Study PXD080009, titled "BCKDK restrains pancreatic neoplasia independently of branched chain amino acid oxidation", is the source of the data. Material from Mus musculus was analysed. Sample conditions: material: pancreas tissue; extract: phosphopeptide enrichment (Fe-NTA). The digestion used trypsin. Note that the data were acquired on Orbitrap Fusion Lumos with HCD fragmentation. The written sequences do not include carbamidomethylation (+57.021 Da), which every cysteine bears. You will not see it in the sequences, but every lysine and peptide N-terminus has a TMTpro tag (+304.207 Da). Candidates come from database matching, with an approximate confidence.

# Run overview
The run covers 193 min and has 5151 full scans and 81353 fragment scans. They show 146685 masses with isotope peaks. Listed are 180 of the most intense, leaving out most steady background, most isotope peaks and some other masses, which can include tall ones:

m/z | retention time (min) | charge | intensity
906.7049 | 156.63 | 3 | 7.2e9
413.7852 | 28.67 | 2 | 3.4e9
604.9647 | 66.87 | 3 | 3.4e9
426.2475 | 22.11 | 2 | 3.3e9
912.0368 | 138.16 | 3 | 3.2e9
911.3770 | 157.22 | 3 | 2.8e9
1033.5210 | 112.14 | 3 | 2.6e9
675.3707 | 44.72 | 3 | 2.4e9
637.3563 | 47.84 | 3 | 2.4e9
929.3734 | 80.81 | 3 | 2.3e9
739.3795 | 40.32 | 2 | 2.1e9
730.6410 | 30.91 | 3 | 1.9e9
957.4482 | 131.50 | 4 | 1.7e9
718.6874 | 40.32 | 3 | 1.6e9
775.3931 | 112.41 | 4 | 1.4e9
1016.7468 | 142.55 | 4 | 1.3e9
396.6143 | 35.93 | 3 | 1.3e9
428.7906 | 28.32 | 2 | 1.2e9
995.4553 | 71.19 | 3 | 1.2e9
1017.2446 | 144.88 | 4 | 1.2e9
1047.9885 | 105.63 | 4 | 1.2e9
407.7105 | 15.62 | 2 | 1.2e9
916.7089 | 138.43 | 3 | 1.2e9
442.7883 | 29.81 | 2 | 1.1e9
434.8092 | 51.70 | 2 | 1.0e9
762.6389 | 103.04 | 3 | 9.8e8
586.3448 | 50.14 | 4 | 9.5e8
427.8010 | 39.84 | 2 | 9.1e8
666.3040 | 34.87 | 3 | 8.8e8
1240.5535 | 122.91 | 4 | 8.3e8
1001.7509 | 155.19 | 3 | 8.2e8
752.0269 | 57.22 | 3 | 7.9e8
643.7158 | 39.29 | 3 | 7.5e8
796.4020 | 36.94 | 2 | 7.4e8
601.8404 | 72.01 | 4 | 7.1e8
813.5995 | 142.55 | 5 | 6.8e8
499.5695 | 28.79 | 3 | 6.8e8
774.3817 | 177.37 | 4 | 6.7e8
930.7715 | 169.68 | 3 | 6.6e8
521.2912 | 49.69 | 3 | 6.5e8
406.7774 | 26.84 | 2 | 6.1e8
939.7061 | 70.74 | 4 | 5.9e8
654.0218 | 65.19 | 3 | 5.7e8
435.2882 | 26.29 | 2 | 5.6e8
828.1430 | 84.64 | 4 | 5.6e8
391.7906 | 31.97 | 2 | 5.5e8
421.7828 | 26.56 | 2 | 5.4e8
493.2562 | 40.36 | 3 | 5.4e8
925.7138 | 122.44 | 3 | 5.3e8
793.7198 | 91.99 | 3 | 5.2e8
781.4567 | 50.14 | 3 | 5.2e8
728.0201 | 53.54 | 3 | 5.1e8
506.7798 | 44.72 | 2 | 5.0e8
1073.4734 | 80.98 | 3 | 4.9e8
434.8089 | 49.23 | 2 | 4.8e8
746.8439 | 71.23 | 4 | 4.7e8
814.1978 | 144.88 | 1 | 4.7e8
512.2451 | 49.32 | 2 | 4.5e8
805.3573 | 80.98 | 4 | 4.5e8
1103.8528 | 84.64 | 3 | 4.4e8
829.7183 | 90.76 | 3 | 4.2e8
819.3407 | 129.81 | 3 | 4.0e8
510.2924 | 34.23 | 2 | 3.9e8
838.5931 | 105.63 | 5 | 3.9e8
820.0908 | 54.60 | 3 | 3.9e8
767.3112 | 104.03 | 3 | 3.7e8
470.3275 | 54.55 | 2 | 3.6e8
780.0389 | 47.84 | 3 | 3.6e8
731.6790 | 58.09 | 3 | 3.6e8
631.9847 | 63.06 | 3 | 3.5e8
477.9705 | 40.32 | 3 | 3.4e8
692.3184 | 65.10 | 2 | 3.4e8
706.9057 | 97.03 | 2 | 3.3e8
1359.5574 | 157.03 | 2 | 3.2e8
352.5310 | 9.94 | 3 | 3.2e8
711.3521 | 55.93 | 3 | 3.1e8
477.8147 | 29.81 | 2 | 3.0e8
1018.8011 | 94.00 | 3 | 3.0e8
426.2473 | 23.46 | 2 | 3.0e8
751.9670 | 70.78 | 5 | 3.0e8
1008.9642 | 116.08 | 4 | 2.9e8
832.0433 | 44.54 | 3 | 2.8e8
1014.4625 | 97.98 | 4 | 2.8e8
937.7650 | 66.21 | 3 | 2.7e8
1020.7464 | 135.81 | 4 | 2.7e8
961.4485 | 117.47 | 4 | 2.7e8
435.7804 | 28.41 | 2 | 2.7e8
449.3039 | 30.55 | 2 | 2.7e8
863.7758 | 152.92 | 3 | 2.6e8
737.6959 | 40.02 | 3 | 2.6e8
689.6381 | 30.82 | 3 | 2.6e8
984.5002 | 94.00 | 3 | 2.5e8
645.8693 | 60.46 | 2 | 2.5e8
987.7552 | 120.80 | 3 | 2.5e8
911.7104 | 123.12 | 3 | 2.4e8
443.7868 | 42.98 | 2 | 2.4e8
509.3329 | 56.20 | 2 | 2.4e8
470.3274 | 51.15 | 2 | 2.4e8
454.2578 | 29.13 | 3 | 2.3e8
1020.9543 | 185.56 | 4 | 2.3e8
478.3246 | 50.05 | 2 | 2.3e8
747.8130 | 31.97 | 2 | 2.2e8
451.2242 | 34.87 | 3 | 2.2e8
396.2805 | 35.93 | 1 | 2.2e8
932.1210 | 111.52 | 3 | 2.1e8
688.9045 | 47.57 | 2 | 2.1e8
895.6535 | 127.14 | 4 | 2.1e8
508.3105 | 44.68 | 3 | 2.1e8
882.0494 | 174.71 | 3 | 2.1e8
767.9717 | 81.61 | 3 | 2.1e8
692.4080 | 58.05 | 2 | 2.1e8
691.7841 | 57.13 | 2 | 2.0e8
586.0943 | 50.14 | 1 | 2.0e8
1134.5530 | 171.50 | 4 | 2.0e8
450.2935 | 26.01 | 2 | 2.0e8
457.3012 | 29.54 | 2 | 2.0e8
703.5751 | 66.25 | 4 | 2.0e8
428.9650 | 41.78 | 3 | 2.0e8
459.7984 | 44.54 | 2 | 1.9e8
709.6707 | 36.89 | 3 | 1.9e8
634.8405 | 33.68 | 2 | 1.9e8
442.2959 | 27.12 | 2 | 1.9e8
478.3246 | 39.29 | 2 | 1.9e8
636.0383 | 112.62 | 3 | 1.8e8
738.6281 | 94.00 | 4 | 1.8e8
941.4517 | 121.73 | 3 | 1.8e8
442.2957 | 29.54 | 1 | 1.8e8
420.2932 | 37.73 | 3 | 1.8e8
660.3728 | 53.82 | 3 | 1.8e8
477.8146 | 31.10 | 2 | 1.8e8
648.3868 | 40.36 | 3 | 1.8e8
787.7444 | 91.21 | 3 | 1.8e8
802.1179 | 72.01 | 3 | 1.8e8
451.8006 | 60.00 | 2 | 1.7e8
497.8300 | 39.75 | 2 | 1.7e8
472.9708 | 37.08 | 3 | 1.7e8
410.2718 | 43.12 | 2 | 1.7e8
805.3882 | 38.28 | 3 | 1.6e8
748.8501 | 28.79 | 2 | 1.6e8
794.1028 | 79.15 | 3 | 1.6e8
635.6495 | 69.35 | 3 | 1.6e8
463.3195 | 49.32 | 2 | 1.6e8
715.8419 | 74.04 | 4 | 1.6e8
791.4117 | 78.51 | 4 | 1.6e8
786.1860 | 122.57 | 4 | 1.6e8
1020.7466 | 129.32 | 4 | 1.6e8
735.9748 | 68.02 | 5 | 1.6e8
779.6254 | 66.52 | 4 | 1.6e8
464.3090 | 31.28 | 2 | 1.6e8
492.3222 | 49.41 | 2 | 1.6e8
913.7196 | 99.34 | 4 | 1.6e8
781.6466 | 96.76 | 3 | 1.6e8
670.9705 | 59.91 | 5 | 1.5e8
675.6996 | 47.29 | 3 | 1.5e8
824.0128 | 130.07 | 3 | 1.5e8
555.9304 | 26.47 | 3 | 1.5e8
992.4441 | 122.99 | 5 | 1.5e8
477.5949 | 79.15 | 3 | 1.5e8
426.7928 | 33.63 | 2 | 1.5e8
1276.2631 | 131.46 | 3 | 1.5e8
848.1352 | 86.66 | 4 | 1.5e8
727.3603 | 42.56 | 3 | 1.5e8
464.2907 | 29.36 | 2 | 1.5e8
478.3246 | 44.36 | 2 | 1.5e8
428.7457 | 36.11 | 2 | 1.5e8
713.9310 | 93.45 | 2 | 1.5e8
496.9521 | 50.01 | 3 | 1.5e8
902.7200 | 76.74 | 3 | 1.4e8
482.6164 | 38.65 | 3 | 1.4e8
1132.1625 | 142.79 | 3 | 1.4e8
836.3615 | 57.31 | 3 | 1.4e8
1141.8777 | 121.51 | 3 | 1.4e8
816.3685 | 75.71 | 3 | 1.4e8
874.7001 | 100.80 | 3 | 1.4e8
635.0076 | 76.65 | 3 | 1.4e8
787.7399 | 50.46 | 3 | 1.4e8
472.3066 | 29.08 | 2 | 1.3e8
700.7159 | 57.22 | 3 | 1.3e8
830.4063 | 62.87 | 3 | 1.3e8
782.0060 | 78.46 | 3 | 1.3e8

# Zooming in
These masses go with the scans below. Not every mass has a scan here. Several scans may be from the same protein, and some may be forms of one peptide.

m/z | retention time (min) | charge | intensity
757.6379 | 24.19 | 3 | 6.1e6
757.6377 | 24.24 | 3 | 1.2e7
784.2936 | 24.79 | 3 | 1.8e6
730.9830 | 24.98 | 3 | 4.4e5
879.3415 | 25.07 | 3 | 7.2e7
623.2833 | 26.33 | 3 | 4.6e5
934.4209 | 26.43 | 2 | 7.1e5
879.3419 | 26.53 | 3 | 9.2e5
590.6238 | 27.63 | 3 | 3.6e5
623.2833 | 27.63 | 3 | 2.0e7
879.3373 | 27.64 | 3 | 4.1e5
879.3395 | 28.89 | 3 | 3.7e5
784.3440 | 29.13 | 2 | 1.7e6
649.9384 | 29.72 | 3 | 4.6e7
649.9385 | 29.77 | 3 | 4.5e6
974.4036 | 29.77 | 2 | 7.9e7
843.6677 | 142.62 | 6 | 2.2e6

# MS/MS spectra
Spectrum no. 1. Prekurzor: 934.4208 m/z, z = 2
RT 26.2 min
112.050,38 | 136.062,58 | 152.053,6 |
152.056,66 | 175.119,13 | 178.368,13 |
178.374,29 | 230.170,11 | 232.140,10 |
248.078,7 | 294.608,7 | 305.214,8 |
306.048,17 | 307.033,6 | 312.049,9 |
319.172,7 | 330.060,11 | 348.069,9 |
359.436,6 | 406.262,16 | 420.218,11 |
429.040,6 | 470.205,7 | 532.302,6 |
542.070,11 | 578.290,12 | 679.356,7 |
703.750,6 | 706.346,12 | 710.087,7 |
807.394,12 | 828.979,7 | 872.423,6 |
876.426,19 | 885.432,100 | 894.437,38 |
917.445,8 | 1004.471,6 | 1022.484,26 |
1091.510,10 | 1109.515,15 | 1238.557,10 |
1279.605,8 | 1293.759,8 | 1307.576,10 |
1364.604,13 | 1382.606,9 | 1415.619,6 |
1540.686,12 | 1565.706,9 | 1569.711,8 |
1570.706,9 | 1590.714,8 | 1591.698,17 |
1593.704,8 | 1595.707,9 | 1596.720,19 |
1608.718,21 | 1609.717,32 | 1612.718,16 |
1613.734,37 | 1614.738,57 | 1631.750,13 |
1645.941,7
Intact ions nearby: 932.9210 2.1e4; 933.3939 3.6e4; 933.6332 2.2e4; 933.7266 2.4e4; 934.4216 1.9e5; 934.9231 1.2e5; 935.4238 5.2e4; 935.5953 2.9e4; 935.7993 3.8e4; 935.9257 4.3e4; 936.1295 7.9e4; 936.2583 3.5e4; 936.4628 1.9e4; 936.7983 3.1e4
Top candidate: TGS(+79.97)ESSQTGASATSGR (prob. 0.90); else TGSES(+79.97)SQTGASATSGR (prob. 0.05)
Peak annotations (top candidate): 175.119 = y_1, 232.140 = y_2, 319.172 = y_3, 420.218 = y_4, 578.290 = y_6, 706.346 = y_8, 807.394 = y_9, 1022.484 = y_11, 1109.515 = y_12, 1238.557 = y_13, 406.262 = b_1, 917.445 = y_10-H2O, 1004.471 = y_11-H2O, 1091.510 = y_12-H2O, 1307.576 = y_14-H3PO4, 1364.604 = y_15-H3PO4, 532.302 = b_3-H3PO4, 1279.605 = b_11-H3PO4, 885.432 = p-H3PO4^2, 305.214 = cleaved tag

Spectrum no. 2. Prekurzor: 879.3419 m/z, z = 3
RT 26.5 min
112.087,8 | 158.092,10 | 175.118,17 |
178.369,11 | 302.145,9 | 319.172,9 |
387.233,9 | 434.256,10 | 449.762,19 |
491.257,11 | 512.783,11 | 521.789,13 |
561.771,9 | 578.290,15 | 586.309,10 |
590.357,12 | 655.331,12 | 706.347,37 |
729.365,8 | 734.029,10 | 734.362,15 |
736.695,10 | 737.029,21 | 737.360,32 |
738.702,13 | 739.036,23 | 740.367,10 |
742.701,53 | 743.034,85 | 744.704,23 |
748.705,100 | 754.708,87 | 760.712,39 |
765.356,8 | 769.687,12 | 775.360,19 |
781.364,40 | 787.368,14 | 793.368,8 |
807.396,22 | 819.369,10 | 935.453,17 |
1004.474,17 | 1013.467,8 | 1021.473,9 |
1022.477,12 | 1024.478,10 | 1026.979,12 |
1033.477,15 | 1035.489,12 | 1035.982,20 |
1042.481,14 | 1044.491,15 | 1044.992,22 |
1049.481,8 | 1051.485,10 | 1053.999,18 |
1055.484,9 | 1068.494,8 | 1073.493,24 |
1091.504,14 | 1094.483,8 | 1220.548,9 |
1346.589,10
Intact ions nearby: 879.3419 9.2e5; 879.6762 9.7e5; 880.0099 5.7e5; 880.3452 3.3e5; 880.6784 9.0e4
Relative to scan 1, the neutral mass is about 768.18 Da heavier. Recurring here: scan 1's y_1, y_3, y_6, y_8 and y_9.
Top candidate: ERS(+79.97)RT(+79.97)GS(+79.97)ESS(+79.97)QTGASATSGR (prob. 0.60); else ERS(+79.97)RT(+79.97)GS(+79.97)ES(+79.97)SQTGASATSGR (prob. 0.30)
Peak annotations (top candidate): 175.118 = y_1, 319.172 = y_3, 491.257 = y_5, 578.290 = y_6, 706.347 = y_8, 807.396 = y_9, 935.453 = y_10, 434.256 = b_1, 590.357 = b_2, 158.092 = y_1-NH3, 302.145 = y_3-NH3, 1004.474 = y_11-H3PO4, 1091.504 = y_12-H3PO4, 1220.548 = y_13-H3PO4, 729.365 = a_3, 112.087 = immonium R-NH3

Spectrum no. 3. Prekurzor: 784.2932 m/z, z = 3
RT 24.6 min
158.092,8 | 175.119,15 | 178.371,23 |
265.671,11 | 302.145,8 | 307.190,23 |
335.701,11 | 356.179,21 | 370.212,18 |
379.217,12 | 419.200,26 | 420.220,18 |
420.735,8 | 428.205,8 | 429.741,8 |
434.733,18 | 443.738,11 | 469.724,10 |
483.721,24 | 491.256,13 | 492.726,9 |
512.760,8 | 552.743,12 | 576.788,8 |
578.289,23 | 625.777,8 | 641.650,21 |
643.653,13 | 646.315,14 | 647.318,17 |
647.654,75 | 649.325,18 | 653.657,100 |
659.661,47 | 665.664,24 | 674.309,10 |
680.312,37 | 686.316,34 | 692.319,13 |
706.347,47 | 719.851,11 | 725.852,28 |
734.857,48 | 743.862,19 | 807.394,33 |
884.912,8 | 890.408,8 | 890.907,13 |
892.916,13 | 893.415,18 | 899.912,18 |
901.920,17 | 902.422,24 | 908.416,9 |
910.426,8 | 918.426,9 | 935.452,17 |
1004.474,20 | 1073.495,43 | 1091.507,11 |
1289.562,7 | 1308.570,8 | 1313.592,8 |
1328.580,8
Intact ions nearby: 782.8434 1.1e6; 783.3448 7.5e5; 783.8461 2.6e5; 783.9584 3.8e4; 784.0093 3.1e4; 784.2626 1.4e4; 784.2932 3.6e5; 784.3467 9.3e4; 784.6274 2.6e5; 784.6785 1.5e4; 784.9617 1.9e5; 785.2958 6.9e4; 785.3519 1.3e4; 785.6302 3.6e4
Relative to scan 1, the neutral mass is about 483.03 Da heavier. The peaks in common include that scan's y_1, y_4, y_6, y_8 and y_9.
Top candidate: S(+79.97)RT(+79.97)GSES(+79.97)S(+79.97)QTGASATSGR (prob. 0.75); else S(+79.97)RTGS(+79.97)ES(+79.97)S(+79.97)QTGASATSGR (prob. 0.15)
Peak annotations (top candidate): 175.119 = y_1, 420.220 = y_4, 491.256 = y_5, 578.289 = y_6, 649.325 = y_7, 706.347 = y_8, 807.394 = y_9, 935.452 = y_10, 158.092 = y_1-NH3, 302.145 = y_3-NH3, 918.426 = y_10-NH3, 1004.474 = y_11-H3PO4, 265.671 = b_2-H3PO4^2, 356.179 = b_3-H3PO4^2, 428.205 = b_5-H3PO4^2, 492.726 = b_6-H3PO4^2

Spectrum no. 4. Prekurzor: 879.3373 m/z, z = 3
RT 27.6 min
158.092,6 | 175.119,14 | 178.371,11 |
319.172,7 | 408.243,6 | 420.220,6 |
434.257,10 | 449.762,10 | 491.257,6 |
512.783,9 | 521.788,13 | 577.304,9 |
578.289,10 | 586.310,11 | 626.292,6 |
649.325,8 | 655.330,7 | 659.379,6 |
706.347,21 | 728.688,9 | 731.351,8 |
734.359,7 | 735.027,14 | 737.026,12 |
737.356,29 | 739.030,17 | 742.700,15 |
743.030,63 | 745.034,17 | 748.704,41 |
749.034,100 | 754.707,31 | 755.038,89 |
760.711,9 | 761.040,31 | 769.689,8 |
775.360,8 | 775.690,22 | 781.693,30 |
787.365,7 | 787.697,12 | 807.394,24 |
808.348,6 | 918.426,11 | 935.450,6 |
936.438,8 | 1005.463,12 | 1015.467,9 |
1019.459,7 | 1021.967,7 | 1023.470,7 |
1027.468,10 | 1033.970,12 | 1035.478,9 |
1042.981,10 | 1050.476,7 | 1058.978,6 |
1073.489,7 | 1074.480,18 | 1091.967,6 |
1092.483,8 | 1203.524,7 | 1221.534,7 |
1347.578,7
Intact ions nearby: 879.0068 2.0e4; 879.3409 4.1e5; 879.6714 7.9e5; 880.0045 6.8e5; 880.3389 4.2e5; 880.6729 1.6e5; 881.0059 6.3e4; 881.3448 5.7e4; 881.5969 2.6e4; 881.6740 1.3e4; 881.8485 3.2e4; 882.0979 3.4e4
Top candidate: ERS(+79.97)RTGS(+79.97)ES(+79.97)S(+79.97)QTGASATSGR (prob. 0.35); else ERS(+79.97)RT(+79.97)GS(+79.97)ESS(+79.97)QTGASATSGR (prob. 0.20); else ERS(+79.97)RT(+79.97)GSES(+79.97)S(+79.97)QTGASATSGR (prob. 0.20); else ERS(+79.97)RT(+79.97)GS(+79.97)ES(+79.97)SQTGASATSGR (prob. 0.10)
Peak annotations (top candidate): 175.119 = y_1, 319.172 = y_3, 420.220 = y_4, 491.257 = y_5, 578.289 = y_6, 649.325 = y_7, 706.347 = y_8, 807.394 = y_9, 935.450 = y_10, 434.257 = b_1, 158.092 = y_1-NH3, 918.426 = y_10-NH3, 659.379 = b_3-H3PO4, 408.243 = b_4-H3PO4^2

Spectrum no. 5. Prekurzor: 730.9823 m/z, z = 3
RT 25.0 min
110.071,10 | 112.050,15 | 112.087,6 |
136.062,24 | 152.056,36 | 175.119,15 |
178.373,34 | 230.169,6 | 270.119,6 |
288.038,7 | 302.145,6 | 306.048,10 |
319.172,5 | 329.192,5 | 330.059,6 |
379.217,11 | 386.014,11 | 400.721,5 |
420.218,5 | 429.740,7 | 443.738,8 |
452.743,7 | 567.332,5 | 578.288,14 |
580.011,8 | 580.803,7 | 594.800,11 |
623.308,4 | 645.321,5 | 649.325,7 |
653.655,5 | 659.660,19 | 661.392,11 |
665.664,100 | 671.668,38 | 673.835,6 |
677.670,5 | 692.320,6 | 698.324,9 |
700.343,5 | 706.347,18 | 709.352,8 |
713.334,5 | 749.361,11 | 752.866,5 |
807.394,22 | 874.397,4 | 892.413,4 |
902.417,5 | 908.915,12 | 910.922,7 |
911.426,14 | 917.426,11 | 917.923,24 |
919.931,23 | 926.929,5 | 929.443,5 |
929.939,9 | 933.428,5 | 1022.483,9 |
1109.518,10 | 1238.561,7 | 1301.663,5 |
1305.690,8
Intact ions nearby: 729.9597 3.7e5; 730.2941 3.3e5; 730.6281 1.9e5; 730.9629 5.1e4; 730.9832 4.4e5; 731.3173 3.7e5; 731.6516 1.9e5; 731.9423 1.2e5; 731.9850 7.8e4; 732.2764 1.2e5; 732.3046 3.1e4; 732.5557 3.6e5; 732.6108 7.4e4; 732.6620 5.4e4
Top candidate: S(+79.97)RTGS(+79.97)ESSQTGASATSGR (prob. 0.45); else S(+79.97)RT(+79.97)GSESSQTGASATSGR (prob. 0.15); else SRTGS(+79.97)ES(+79.97)SQTGASATSGR (prob. 0.10); else SRT(+79.97)GS(+79.97)ESSQTGASATSGR (prob. 0.10)
Peak annotations (top candidate): 175.119 = y_1, 319.172 = y_3, 420.218 = y_4, 578.288 = y_6, 649.325 = y_7, 706.347 = y_8, 807.394 = y_9, 1022.483 = y_11, 1109.518 = y_12, 1238.561 = y_13, 302.145 = y_3-NH3, 698.324 = p-H3PO4^3, 112.087 = immonium R-NH3

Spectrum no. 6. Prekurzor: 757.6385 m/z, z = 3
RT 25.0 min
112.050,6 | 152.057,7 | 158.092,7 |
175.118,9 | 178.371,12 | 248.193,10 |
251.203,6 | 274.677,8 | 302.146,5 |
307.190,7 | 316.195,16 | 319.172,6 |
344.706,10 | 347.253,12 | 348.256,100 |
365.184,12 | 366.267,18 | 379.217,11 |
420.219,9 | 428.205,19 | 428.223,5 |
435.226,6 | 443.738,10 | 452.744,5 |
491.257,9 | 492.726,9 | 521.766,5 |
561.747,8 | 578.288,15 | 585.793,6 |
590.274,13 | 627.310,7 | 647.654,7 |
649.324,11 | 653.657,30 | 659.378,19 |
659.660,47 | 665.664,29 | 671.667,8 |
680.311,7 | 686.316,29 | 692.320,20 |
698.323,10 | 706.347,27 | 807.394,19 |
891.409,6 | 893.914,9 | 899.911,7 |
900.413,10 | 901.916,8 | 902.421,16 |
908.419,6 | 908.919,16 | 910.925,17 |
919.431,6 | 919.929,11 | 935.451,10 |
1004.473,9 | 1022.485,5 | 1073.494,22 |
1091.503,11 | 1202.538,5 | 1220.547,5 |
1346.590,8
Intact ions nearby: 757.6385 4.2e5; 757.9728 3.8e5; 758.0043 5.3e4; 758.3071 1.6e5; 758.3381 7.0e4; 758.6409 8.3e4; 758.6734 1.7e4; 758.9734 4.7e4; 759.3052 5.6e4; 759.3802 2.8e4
Top candidate: SRT(+79.97)GS(+79.97)ES(+79.97)SQTGASATSGR (prob. 0.50); else S(+79.97)RTGS(+79.97)ES(+79.97)SQTGASATSGR (prob. 0.20); else SRT(+79.97)GS(+79.97)ESS(+79.97)QTGASATSGR (prob. 0.20); else S(+79.97)RTGS(+79.97)ESS(+79.97)QTGASATSGR (prob. 0.10)
Peak annotations (top candidate): 175.118 = y_1, 319.172 = y_3, 420.219 = y_4, 491.257 = y_5, 578.288 = y_6, 649.324 = y_7, 706.347 = y_8, 807.394 = y_9, 935.451 = y_10, 1022.485 = y_11, 274.677 = b_2^2, 365.184 = b_3^2, 158.092 = y_1-NH3, 302.146 = y_3-NH3, 1004.473 = y_11-H2O, 1091.503 = y_12-H3PO4, 1220.547 = y_13-H3PO4, 316.195 = b_3-H3PO4^2, 344.706 = b_4-H3PO4^2, 428.205 = b_5-H3PO4^2, 492.726 = b_6-H3PO4^2

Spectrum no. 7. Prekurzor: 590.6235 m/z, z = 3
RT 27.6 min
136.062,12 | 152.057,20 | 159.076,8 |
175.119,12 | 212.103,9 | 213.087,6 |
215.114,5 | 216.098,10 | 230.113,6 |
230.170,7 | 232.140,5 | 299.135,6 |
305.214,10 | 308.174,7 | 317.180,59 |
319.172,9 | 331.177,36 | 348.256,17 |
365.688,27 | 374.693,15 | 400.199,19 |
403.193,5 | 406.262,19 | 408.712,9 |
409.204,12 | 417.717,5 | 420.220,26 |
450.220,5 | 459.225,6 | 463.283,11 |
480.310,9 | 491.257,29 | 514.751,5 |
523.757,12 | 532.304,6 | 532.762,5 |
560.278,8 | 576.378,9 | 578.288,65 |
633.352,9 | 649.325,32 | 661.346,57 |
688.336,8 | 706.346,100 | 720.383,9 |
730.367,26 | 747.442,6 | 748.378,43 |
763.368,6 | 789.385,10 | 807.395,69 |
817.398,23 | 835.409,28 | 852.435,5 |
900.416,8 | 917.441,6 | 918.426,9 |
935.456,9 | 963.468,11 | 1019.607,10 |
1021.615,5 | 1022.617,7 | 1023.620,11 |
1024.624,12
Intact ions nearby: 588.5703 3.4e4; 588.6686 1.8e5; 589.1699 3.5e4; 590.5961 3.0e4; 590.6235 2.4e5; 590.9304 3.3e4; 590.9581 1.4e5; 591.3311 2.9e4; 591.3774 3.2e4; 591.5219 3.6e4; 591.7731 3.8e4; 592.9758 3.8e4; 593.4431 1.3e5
Against scan 1, this peptide measures about 97.98 Da lighter. Shared peaks include that scan's b_1, y_1, y_2, y_3, y_4, y_6, y_8 and y_9.
Top candidate: TGS(-18.01)ESSQTGASATSGR (prob. 0.80); else TGSE(-18.01)SSQTGASATSGR (prob. 0.05)
Peak annotations (top candidate): 175.119 = y_1, 232.140 = y_2, 319.172 = y_3, 420.220 = y_4, 491.257 = y_5, 578.288 = y_6, 649.325 = y_7, 706.346 = y_8, 807.395 = y_9, 935.456 = y_10, 406.262 = b_1, 463.283 = b_2, 532.304 = b_3, 661.346 = b_4, 748.378 = b_5, 835.409 = b_6, 963.468 = b_7, 215.114 = y_2-NH3, 403.193 = y_4-NH3, 560.278 = y_6-H2O, 688.336 = y_8-H2O, 789.385 = y_9-H2O, 917.441 = y_10-H2O, 918.426 = y_10-NH3, 459.225 = y_10-H2O^2, 730.367 = b_5-H2O, 817.398 = b_6-H2O, 633.352 = a_4, 720.383 = a_5, 159.076 = internal TG, 212.103 = internal QT-H2O, 216.098 = internal SQ, 230.113 = internal QT, 305.214 = cleaved tag

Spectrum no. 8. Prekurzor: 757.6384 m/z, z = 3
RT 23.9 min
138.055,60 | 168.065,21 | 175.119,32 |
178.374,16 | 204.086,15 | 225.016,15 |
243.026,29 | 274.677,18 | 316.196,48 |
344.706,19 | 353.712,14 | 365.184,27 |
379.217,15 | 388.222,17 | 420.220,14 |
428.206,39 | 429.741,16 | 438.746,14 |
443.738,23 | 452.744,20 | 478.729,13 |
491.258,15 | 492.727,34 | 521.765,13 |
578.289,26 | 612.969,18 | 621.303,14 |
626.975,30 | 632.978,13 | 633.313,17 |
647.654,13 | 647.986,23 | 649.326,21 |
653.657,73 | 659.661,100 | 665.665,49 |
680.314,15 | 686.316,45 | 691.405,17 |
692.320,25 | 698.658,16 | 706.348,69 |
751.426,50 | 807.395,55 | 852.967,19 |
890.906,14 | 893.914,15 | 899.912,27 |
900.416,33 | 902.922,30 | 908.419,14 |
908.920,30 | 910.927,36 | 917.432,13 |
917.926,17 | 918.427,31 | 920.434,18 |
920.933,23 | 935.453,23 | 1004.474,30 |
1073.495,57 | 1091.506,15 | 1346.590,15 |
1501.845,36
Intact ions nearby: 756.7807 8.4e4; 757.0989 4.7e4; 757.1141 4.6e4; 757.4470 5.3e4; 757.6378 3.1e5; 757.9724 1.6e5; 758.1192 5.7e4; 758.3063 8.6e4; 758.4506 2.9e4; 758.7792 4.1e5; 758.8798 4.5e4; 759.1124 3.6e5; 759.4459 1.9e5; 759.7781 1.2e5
Relative to scan 1, the neutral mass is about 403.07 Da heavier. Shared peaks include scan 1's y_1, y_4, y_6, y_8 and y_9.
Top candidate: SRT(+79.97)GS(+79.97)ESS(+79.97)QTGASATSGR (prob. 0.80); else S(+79.97)RTGS(+79.97)ESS(+79.97)QTGASATSGR (prob. 0.10); else SRT(+79.97)GS(+79.97)ES(+79.97)SQTGASATSGR (prob. 0.05)
Peak annotations (top candidate): 175.119 = y_1, 420.220 = y_4, 491.258 = y_5, 578.289 = y_6, 649.326 = y_7, 706.348 = y_8, 807.395 = y_9, 935.453 = y_10, 274.677 = b_2^2, 365.184 = b_3^2, 918.427 = y_10-NH3, 1004.474 = y_11-H3PO4, 1091.506 = y_12-H3PO4, 316.196 = b_3-H3PO4^2, 344.706 = b_4-H3PO4^2, 428.206 = b_5-H3PO4^2, 492.727 = b_6-H3PO4^2

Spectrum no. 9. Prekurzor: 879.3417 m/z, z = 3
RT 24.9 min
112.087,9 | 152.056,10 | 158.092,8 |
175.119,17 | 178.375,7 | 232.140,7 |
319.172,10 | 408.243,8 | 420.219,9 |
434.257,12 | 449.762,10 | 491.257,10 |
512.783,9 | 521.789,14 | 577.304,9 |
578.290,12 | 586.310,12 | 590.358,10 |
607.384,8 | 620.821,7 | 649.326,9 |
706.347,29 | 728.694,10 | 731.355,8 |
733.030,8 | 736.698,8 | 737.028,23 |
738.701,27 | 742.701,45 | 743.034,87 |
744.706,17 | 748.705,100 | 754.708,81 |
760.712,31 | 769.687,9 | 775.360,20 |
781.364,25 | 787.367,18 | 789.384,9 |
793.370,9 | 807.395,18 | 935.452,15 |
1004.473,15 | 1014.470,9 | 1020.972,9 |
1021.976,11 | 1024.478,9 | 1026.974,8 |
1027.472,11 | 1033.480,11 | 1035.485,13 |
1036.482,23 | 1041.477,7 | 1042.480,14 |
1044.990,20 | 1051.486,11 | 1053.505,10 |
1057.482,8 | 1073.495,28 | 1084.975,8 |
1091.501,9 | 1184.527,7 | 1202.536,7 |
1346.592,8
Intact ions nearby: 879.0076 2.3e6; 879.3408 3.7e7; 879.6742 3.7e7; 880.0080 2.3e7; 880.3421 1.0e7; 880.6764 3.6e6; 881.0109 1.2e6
Top candidate: ERS(+79.97)RT(+79.97)GS(+79.97)ESS(+79.97)QTGASATSGR (prob. 0.50); else ERS(+79.97)RTGS(+79.97)ES(+79.97)S(+79.97)QTGASATSGR (prob. 0.30); else ERS(+79.97)RT(+79.97)GSES(+79.97)S(+79.97)QTGASATSGR (prob. 0.15)
Peak annotations (top candidate): 175.119 = y_1, 232.140 = y_2, 319.172 = y_3, 420.219 = y_4, 491.257 = y_5, 578.290 = y_6, 649.326 = y_7, 706.347 = y_8, 807.395 = y_9, 935.452 = y_10, 434.257 = b_1, 590.358 = b_2, 158.092 = y_1-NH3, 789.384 = y_9-H2O, 1004.473 = y_11-H3PO4, 1091.501 = y_12-H3PO4, 408.243 = b_4-H3PO4^2, 1053.505 = b_6-H3PO4, 112.087 = immonium R-NH3

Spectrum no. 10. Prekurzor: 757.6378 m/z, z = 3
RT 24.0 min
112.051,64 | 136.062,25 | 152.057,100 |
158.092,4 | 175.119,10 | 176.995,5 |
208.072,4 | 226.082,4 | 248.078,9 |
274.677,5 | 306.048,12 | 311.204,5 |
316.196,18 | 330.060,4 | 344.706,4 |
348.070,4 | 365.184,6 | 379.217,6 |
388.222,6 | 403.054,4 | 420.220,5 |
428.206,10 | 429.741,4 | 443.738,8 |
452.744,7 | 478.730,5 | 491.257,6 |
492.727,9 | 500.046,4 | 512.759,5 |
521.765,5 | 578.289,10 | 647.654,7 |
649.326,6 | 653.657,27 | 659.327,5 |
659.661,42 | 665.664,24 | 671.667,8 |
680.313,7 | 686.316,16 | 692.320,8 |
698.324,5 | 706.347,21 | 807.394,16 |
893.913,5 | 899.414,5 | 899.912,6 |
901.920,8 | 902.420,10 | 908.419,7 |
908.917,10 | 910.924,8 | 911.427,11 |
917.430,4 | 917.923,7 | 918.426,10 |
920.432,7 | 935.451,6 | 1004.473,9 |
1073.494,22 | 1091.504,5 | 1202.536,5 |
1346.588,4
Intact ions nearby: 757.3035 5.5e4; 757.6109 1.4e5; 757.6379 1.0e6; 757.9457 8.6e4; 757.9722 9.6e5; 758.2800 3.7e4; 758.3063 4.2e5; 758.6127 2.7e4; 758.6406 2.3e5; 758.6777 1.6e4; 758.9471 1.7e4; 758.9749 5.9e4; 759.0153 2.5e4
Relative to scan 1, this peptide measures about 403.06 Da heavier. Shared peaks include that scan's y_1, y_4, y_6, y_8 and y_9.
Top candidate: SRT(+79.97)GS(+79.97)ESS(+79.97)QTGASATSGR (prob. 0.60); else S(+79.97)RTGS(+79.97)ESS(+79.97)QTGASATSGR (prob. 0.20); else SRT(+79.97)GS(+79.97)ES(+79.97)SQTGASATSGR (prob. 0.10)
Peak annotations (top candidate): 175.119 = y_1, 420.220 = y_4, 491.257 = y_5, 578.289 = y_6, 649.326 = y_7, 706.347 = y_8, 807.394 = y_9, 935.451 = y_10, 274.677 = b_2^2, 365.184 = b_3^2, 158.092 = y_1-NH3, 918.426 = y_10-NH3, 1004.473 = y_11-H3PO4, 1091.504 = y_12-H3PO4, 316.196 = b_3-H3PO4^2, 344.706 = b_4-H3PO4^2, 428.206 = b_5-H3PO4^2, 492.727 = b_6-H3PO4^2

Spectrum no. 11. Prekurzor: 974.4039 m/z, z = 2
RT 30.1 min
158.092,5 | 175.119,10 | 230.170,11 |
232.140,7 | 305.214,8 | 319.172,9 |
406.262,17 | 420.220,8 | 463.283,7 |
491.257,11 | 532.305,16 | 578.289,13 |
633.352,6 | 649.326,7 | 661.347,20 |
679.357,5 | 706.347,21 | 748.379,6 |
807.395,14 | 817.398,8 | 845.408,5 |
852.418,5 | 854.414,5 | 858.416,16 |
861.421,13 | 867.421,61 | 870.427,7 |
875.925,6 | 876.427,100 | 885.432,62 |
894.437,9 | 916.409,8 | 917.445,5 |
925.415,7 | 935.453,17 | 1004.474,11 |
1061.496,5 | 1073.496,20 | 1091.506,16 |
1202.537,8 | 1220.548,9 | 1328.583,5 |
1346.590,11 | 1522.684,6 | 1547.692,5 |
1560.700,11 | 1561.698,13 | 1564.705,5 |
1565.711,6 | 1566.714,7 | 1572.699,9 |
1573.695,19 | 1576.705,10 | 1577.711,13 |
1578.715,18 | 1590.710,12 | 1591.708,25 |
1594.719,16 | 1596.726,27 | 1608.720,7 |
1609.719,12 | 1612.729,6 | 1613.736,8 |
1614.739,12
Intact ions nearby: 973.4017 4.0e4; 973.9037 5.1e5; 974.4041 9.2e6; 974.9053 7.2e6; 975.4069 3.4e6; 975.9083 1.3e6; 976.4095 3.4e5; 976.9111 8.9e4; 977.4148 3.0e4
Relative to scan 1, the neutral mass is about 79.97 Da heavier. The peaks in common include scan 1's b_1, y_1, y_2, y_3, y_4, y_6, y_8 and y_9.
Top candidate: TGS(+79.97)ESS(+79.97)QTGASATSGR (prob. 0.98)
Peak annotations: 175.119 = y_1, 232.140 = y_2, 319.172 = y_3, 420.220 = y_4, 491.257 = y_5, 578.289 = y_6, 649.326 = y_7, 706.347 = y_8, 807.395 = y_9, 935.453 = y_10, 406.262 = b_1, 463.283 = b_2, 158.092 = y_1-NH3, 917.445 = y_10-H2O, 1004.474 = y_11-H3PO4, 1091.506 = y_12-H3PO4, 1220.548 = y_13-H3PO4, 532.305 = b_3-H3PO4, 661.347 = b_4-H3PO4, 748.379 = b_5-H3PO4, 925.415 = p-H3PO4^2, 305.214 = cleaved tag

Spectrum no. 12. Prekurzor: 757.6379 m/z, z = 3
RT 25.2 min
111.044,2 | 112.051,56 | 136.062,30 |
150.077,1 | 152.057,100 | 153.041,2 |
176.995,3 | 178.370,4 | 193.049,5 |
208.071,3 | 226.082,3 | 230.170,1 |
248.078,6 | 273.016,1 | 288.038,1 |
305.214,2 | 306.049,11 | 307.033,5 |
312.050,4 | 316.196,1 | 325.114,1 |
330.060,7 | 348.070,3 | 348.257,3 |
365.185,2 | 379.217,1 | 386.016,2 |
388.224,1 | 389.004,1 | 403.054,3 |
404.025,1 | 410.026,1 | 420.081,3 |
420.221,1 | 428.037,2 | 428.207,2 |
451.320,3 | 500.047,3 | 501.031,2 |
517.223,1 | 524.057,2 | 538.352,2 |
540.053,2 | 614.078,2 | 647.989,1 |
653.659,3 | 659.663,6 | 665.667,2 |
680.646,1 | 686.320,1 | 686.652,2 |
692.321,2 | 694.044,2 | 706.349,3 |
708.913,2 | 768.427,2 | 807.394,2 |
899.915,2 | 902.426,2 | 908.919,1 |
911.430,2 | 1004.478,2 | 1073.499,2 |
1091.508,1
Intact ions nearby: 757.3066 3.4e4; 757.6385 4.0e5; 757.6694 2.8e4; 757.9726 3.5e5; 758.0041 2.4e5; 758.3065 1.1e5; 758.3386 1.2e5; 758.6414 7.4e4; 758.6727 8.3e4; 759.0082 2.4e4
Top candidate: S(+79.97)RTGS(+79.97)ESS(+79.97)QTGASATSGR (prob. 0.35); else SRT(+79.97)GS(+79.97)ESS(+79.97)QTGASATSGR (prob. 0.15); else S(+79.97)RTGS(+79.97)ES(+79.97)SQTGASATSGR (prob. 0.10); else SRT(+79.97)GS(+79.97)ES(+79.97)SQTGASATSGR (prob. 0.05)
Peak annotations (top candidate): 420.221 = y_4, 706.349 = y_8, 807.394 = y_9, 365.185 = b_3^2, 1004.478 = y_11-H3PO4, 1091.508 = y_12-H3PO4, 316.196 = b_3-H3PO4^2, 428.207 = b_5-H3PO4^2, 305.214 = cleaved tag

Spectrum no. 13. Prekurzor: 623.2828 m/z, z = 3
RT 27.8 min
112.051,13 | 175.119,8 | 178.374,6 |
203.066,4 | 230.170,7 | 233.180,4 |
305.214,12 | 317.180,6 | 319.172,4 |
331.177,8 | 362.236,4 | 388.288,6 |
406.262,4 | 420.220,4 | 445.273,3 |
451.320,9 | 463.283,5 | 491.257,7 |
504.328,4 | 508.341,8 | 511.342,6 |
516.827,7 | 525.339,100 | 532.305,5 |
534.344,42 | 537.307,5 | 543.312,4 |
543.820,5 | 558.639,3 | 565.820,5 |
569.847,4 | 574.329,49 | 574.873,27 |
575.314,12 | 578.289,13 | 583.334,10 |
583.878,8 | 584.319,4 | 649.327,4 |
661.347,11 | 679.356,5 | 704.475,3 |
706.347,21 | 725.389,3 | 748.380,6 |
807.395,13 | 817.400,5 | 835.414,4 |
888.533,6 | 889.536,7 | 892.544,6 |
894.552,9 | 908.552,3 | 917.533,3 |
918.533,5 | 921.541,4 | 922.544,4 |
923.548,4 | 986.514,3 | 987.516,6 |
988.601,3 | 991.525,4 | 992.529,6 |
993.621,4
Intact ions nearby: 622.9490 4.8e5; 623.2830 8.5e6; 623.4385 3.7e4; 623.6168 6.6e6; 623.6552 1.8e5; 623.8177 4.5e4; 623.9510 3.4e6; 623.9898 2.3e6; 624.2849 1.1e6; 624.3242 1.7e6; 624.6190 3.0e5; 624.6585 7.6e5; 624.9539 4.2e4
Top candidate: TGS(+79.97)ESSQTGASATSGR (prob. 0.45); else TGSES(+79.97)SQTGASATSGR (prob. 0.40); else TGSESS(+79.97)QTGASATSGR (prob. 0.10)
Peak annotations (top candidate): 175.119 = y_1, 319.172 = y_3, 420.220 = y_4, 491.257 = y_5, 578.289 = y_6, 649.327 = y_7, 706.347 = y_8, 807.395 = y_9, 406.262 = b_1, 463.283 = b_2, 445.273 = b_2-H2O, 532.305 = b_3-H3PO4, 661.347 = b_4-H3PO4, 748.380 = b_5-H3PO4, 835.414 = b_6-H3PO4, 305.214 = cleaved tag

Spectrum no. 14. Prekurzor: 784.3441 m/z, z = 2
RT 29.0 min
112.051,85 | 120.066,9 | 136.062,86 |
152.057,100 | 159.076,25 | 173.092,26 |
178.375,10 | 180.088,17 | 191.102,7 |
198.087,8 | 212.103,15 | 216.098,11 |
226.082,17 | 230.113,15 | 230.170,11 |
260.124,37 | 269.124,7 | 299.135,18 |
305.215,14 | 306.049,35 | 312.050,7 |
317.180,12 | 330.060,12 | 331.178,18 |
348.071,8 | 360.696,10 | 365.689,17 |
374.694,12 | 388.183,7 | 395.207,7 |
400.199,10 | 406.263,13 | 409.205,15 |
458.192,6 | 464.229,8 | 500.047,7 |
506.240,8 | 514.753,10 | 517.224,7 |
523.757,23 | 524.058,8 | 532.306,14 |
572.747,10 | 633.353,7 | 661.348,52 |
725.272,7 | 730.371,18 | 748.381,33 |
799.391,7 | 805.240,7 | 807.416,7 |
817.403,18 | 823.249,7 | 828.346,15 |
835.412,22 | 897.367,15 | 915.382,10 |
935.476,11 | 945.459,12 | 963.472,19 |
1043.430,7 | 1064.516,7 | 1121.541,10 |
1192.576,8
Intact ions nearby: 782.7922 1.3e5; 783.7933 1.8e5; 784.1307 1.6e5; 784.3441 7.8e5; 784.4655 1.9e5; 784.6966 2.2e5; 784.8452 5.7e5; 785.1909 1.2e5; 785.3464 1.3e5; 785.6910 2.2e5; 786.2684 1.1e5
Top candidate: TGS(+79.97)ESSQTGASAT (prob. 0.99)
Peak annotations: 120.066 = y_1, 191.102 = y_2, 406.263 = b_1, 173.092 = y_2-H2O, 260.124 = y_3-H2O, 388.183 = y_5-H2O, 532.306 = b_3-H3PO4, 661.348 = b_4-H3PO4, 748.381 = b_5-H3PO4, 828.346 = b_5-H2O, 835.412 = b_6-H3PO4, 915.382 = b_6-H2O, 963.472 = b_7-H3PO4, 1043.430 = b_7-H2O, 1064.516 = b_8-H3PO4, 1121.541 = b_9-H3PO4, 1192.576 = b_10-H3PO4, 198.087 = internal GAS-H2O, 212.103 = internal TGA-H2O, 216.098 = internal GAS, 230.113 = internal TGA, 305.215 = cleaved tag

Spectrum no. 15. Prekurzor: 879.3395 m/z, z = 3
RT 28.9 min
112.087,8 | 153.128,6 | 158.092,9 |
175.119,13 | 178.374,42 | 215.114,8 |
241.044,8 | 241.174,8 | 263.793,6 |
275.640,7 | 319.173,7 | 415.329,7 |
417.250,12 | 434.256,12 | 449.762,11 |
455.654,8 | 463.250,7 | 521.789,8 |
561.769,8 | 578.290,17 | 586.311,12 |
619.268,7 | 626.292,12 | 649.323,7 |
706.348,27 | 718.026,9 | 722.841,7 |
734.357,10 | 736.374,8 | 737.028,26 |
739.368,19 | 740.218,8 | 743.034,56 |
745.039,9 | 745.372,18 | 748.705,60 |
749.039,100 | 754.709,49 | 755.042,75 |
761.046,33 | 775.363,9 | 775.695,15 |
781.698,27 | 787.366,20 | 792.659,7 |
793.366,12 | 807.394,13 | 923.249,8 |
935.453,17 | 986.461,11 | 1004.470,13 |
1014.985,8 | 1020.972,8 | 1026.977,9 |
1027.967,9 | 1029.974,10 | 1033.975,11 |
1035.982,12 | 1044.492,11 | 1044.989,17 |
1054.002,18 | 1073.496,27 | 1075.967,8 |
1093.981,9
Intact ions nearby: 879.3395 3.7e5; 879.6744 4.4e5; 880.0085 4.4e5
Relative to scan 11, this peptide measures about 688.20 Da heavier. The peaks in common include that scan's y_1, y_3, y_6, y_7, y_8, y_9 and y_10.
Top candidate: ERSRT(+79.97)GS(+79.97)ES(+79.97)S(+79.97)QTGASATSGR (prob. 0.70); else ERS(+79.97)RTGS(+79.97)ES(+79.97)S(+79.97)QTGASATSGR (prob. 0.10); else ERS(+79.97)RT(+79.97)GSES(+79.97)S(+79.97)QTGASATSGR (prob. 0.05)
Peak annotations (top candidate): 175.119 = y_1, 319.173 = y_3, 578.290 = y_6, 649.323 = y_7, 706.348 = y_8, 807.394 = y_9, 935.453 = y_10, 434.256 = b_1, 417.250 = b_4^2, 158.092 = y_1-NH3, 215.114 = y_2-NH3, 1004.470 = y_11-H3PO4, 112.087 = immonium R-NH3

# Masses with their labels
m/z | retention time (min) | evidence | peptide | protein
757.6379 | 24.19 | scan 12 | S(+79.97)RTGS(+79.97)ESS(+79.97)QTGASATSGR (only a guess) | Eif4b, if the peptide is right
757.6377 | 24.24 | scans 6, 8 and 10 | SRT(+79.97)GS(+79.97)ESS(+79.97)QTGASATSGR (site uncertain) | Eif4b
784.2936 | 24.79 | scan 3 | S(+79.97)RT(+79.97)GSES(+79.97)S(+79.97)QTGASATSGR (site uncertain) | Eif4b
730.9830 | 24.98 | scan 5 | S(+79.97)RTGS(+79.97)ESSQTGASATSGR (only a guess) | Eif4b, if the peptide is right
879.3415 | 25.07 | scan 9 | ERS(+79.97)RT(+79.97)GS(+79.97)ESS(+79.97)QTGASATSGR (site uncertain) | Eif4b
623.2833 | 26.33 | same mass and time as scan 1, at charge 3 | TGS(+79.97)ESSQTGASATSGR (site uncertain) | Eif4b
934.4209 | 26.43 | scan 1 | TGS(+79.97)ESSQTGASATSGR (site uncertain) | Eif4b
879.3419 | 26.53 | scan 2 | ERS(+79.97)RT(+79.97)GS(+79.97)ESS(+79.97)QTGASATSGR (site uncertain) | Eif4b
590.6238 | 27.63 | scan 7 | TGS(-18.01)ESSQTGASATSGR (site uncertain) | Eif4b
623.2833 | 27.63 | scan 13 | TGS(+79.97)ESSQTGASATSGR (site uncertain) | Eif4b
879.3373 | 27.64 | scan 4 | ERS(+79.97)RTGS(+79.97)ES(+79.97)S(+79.97)QTGASATSGR (site uncertain) | Eif4b
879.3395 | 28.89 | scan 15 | ERSRT(+79.97)GS(+79.97)ES(+79.97)S(+79.97)QTGASATSGR (site uncertain) | Eif4b
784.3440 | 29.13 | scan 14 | TGS(+79.97)ESSQTGASAT | Eif4b
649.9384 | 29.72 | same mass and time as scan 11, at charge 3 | TGS(+79.97)ESS(+79.97)QTGASATSGR | Eif4b
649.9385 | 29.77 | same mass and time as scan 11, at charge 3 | TGS(+79.97)ESS(+79.97)QTGASATSGR | Eif4b
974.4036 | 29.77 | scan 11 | TGS(+79.97)ESS(+79.97)QTGASATSGR | Eif4b
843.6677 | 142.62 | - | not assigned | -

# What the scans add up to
- Scans 1, 2, 3, 4, 6, 7, 8, 9, 10, 11, 13, 14 and 15: 4 peptides of Eukaryotic translation initiation factor 4B (Eif4b, Q8BGD9). These scans cover residues 416-435 of its 611 residues. Scans 5 and 12 may belong here too.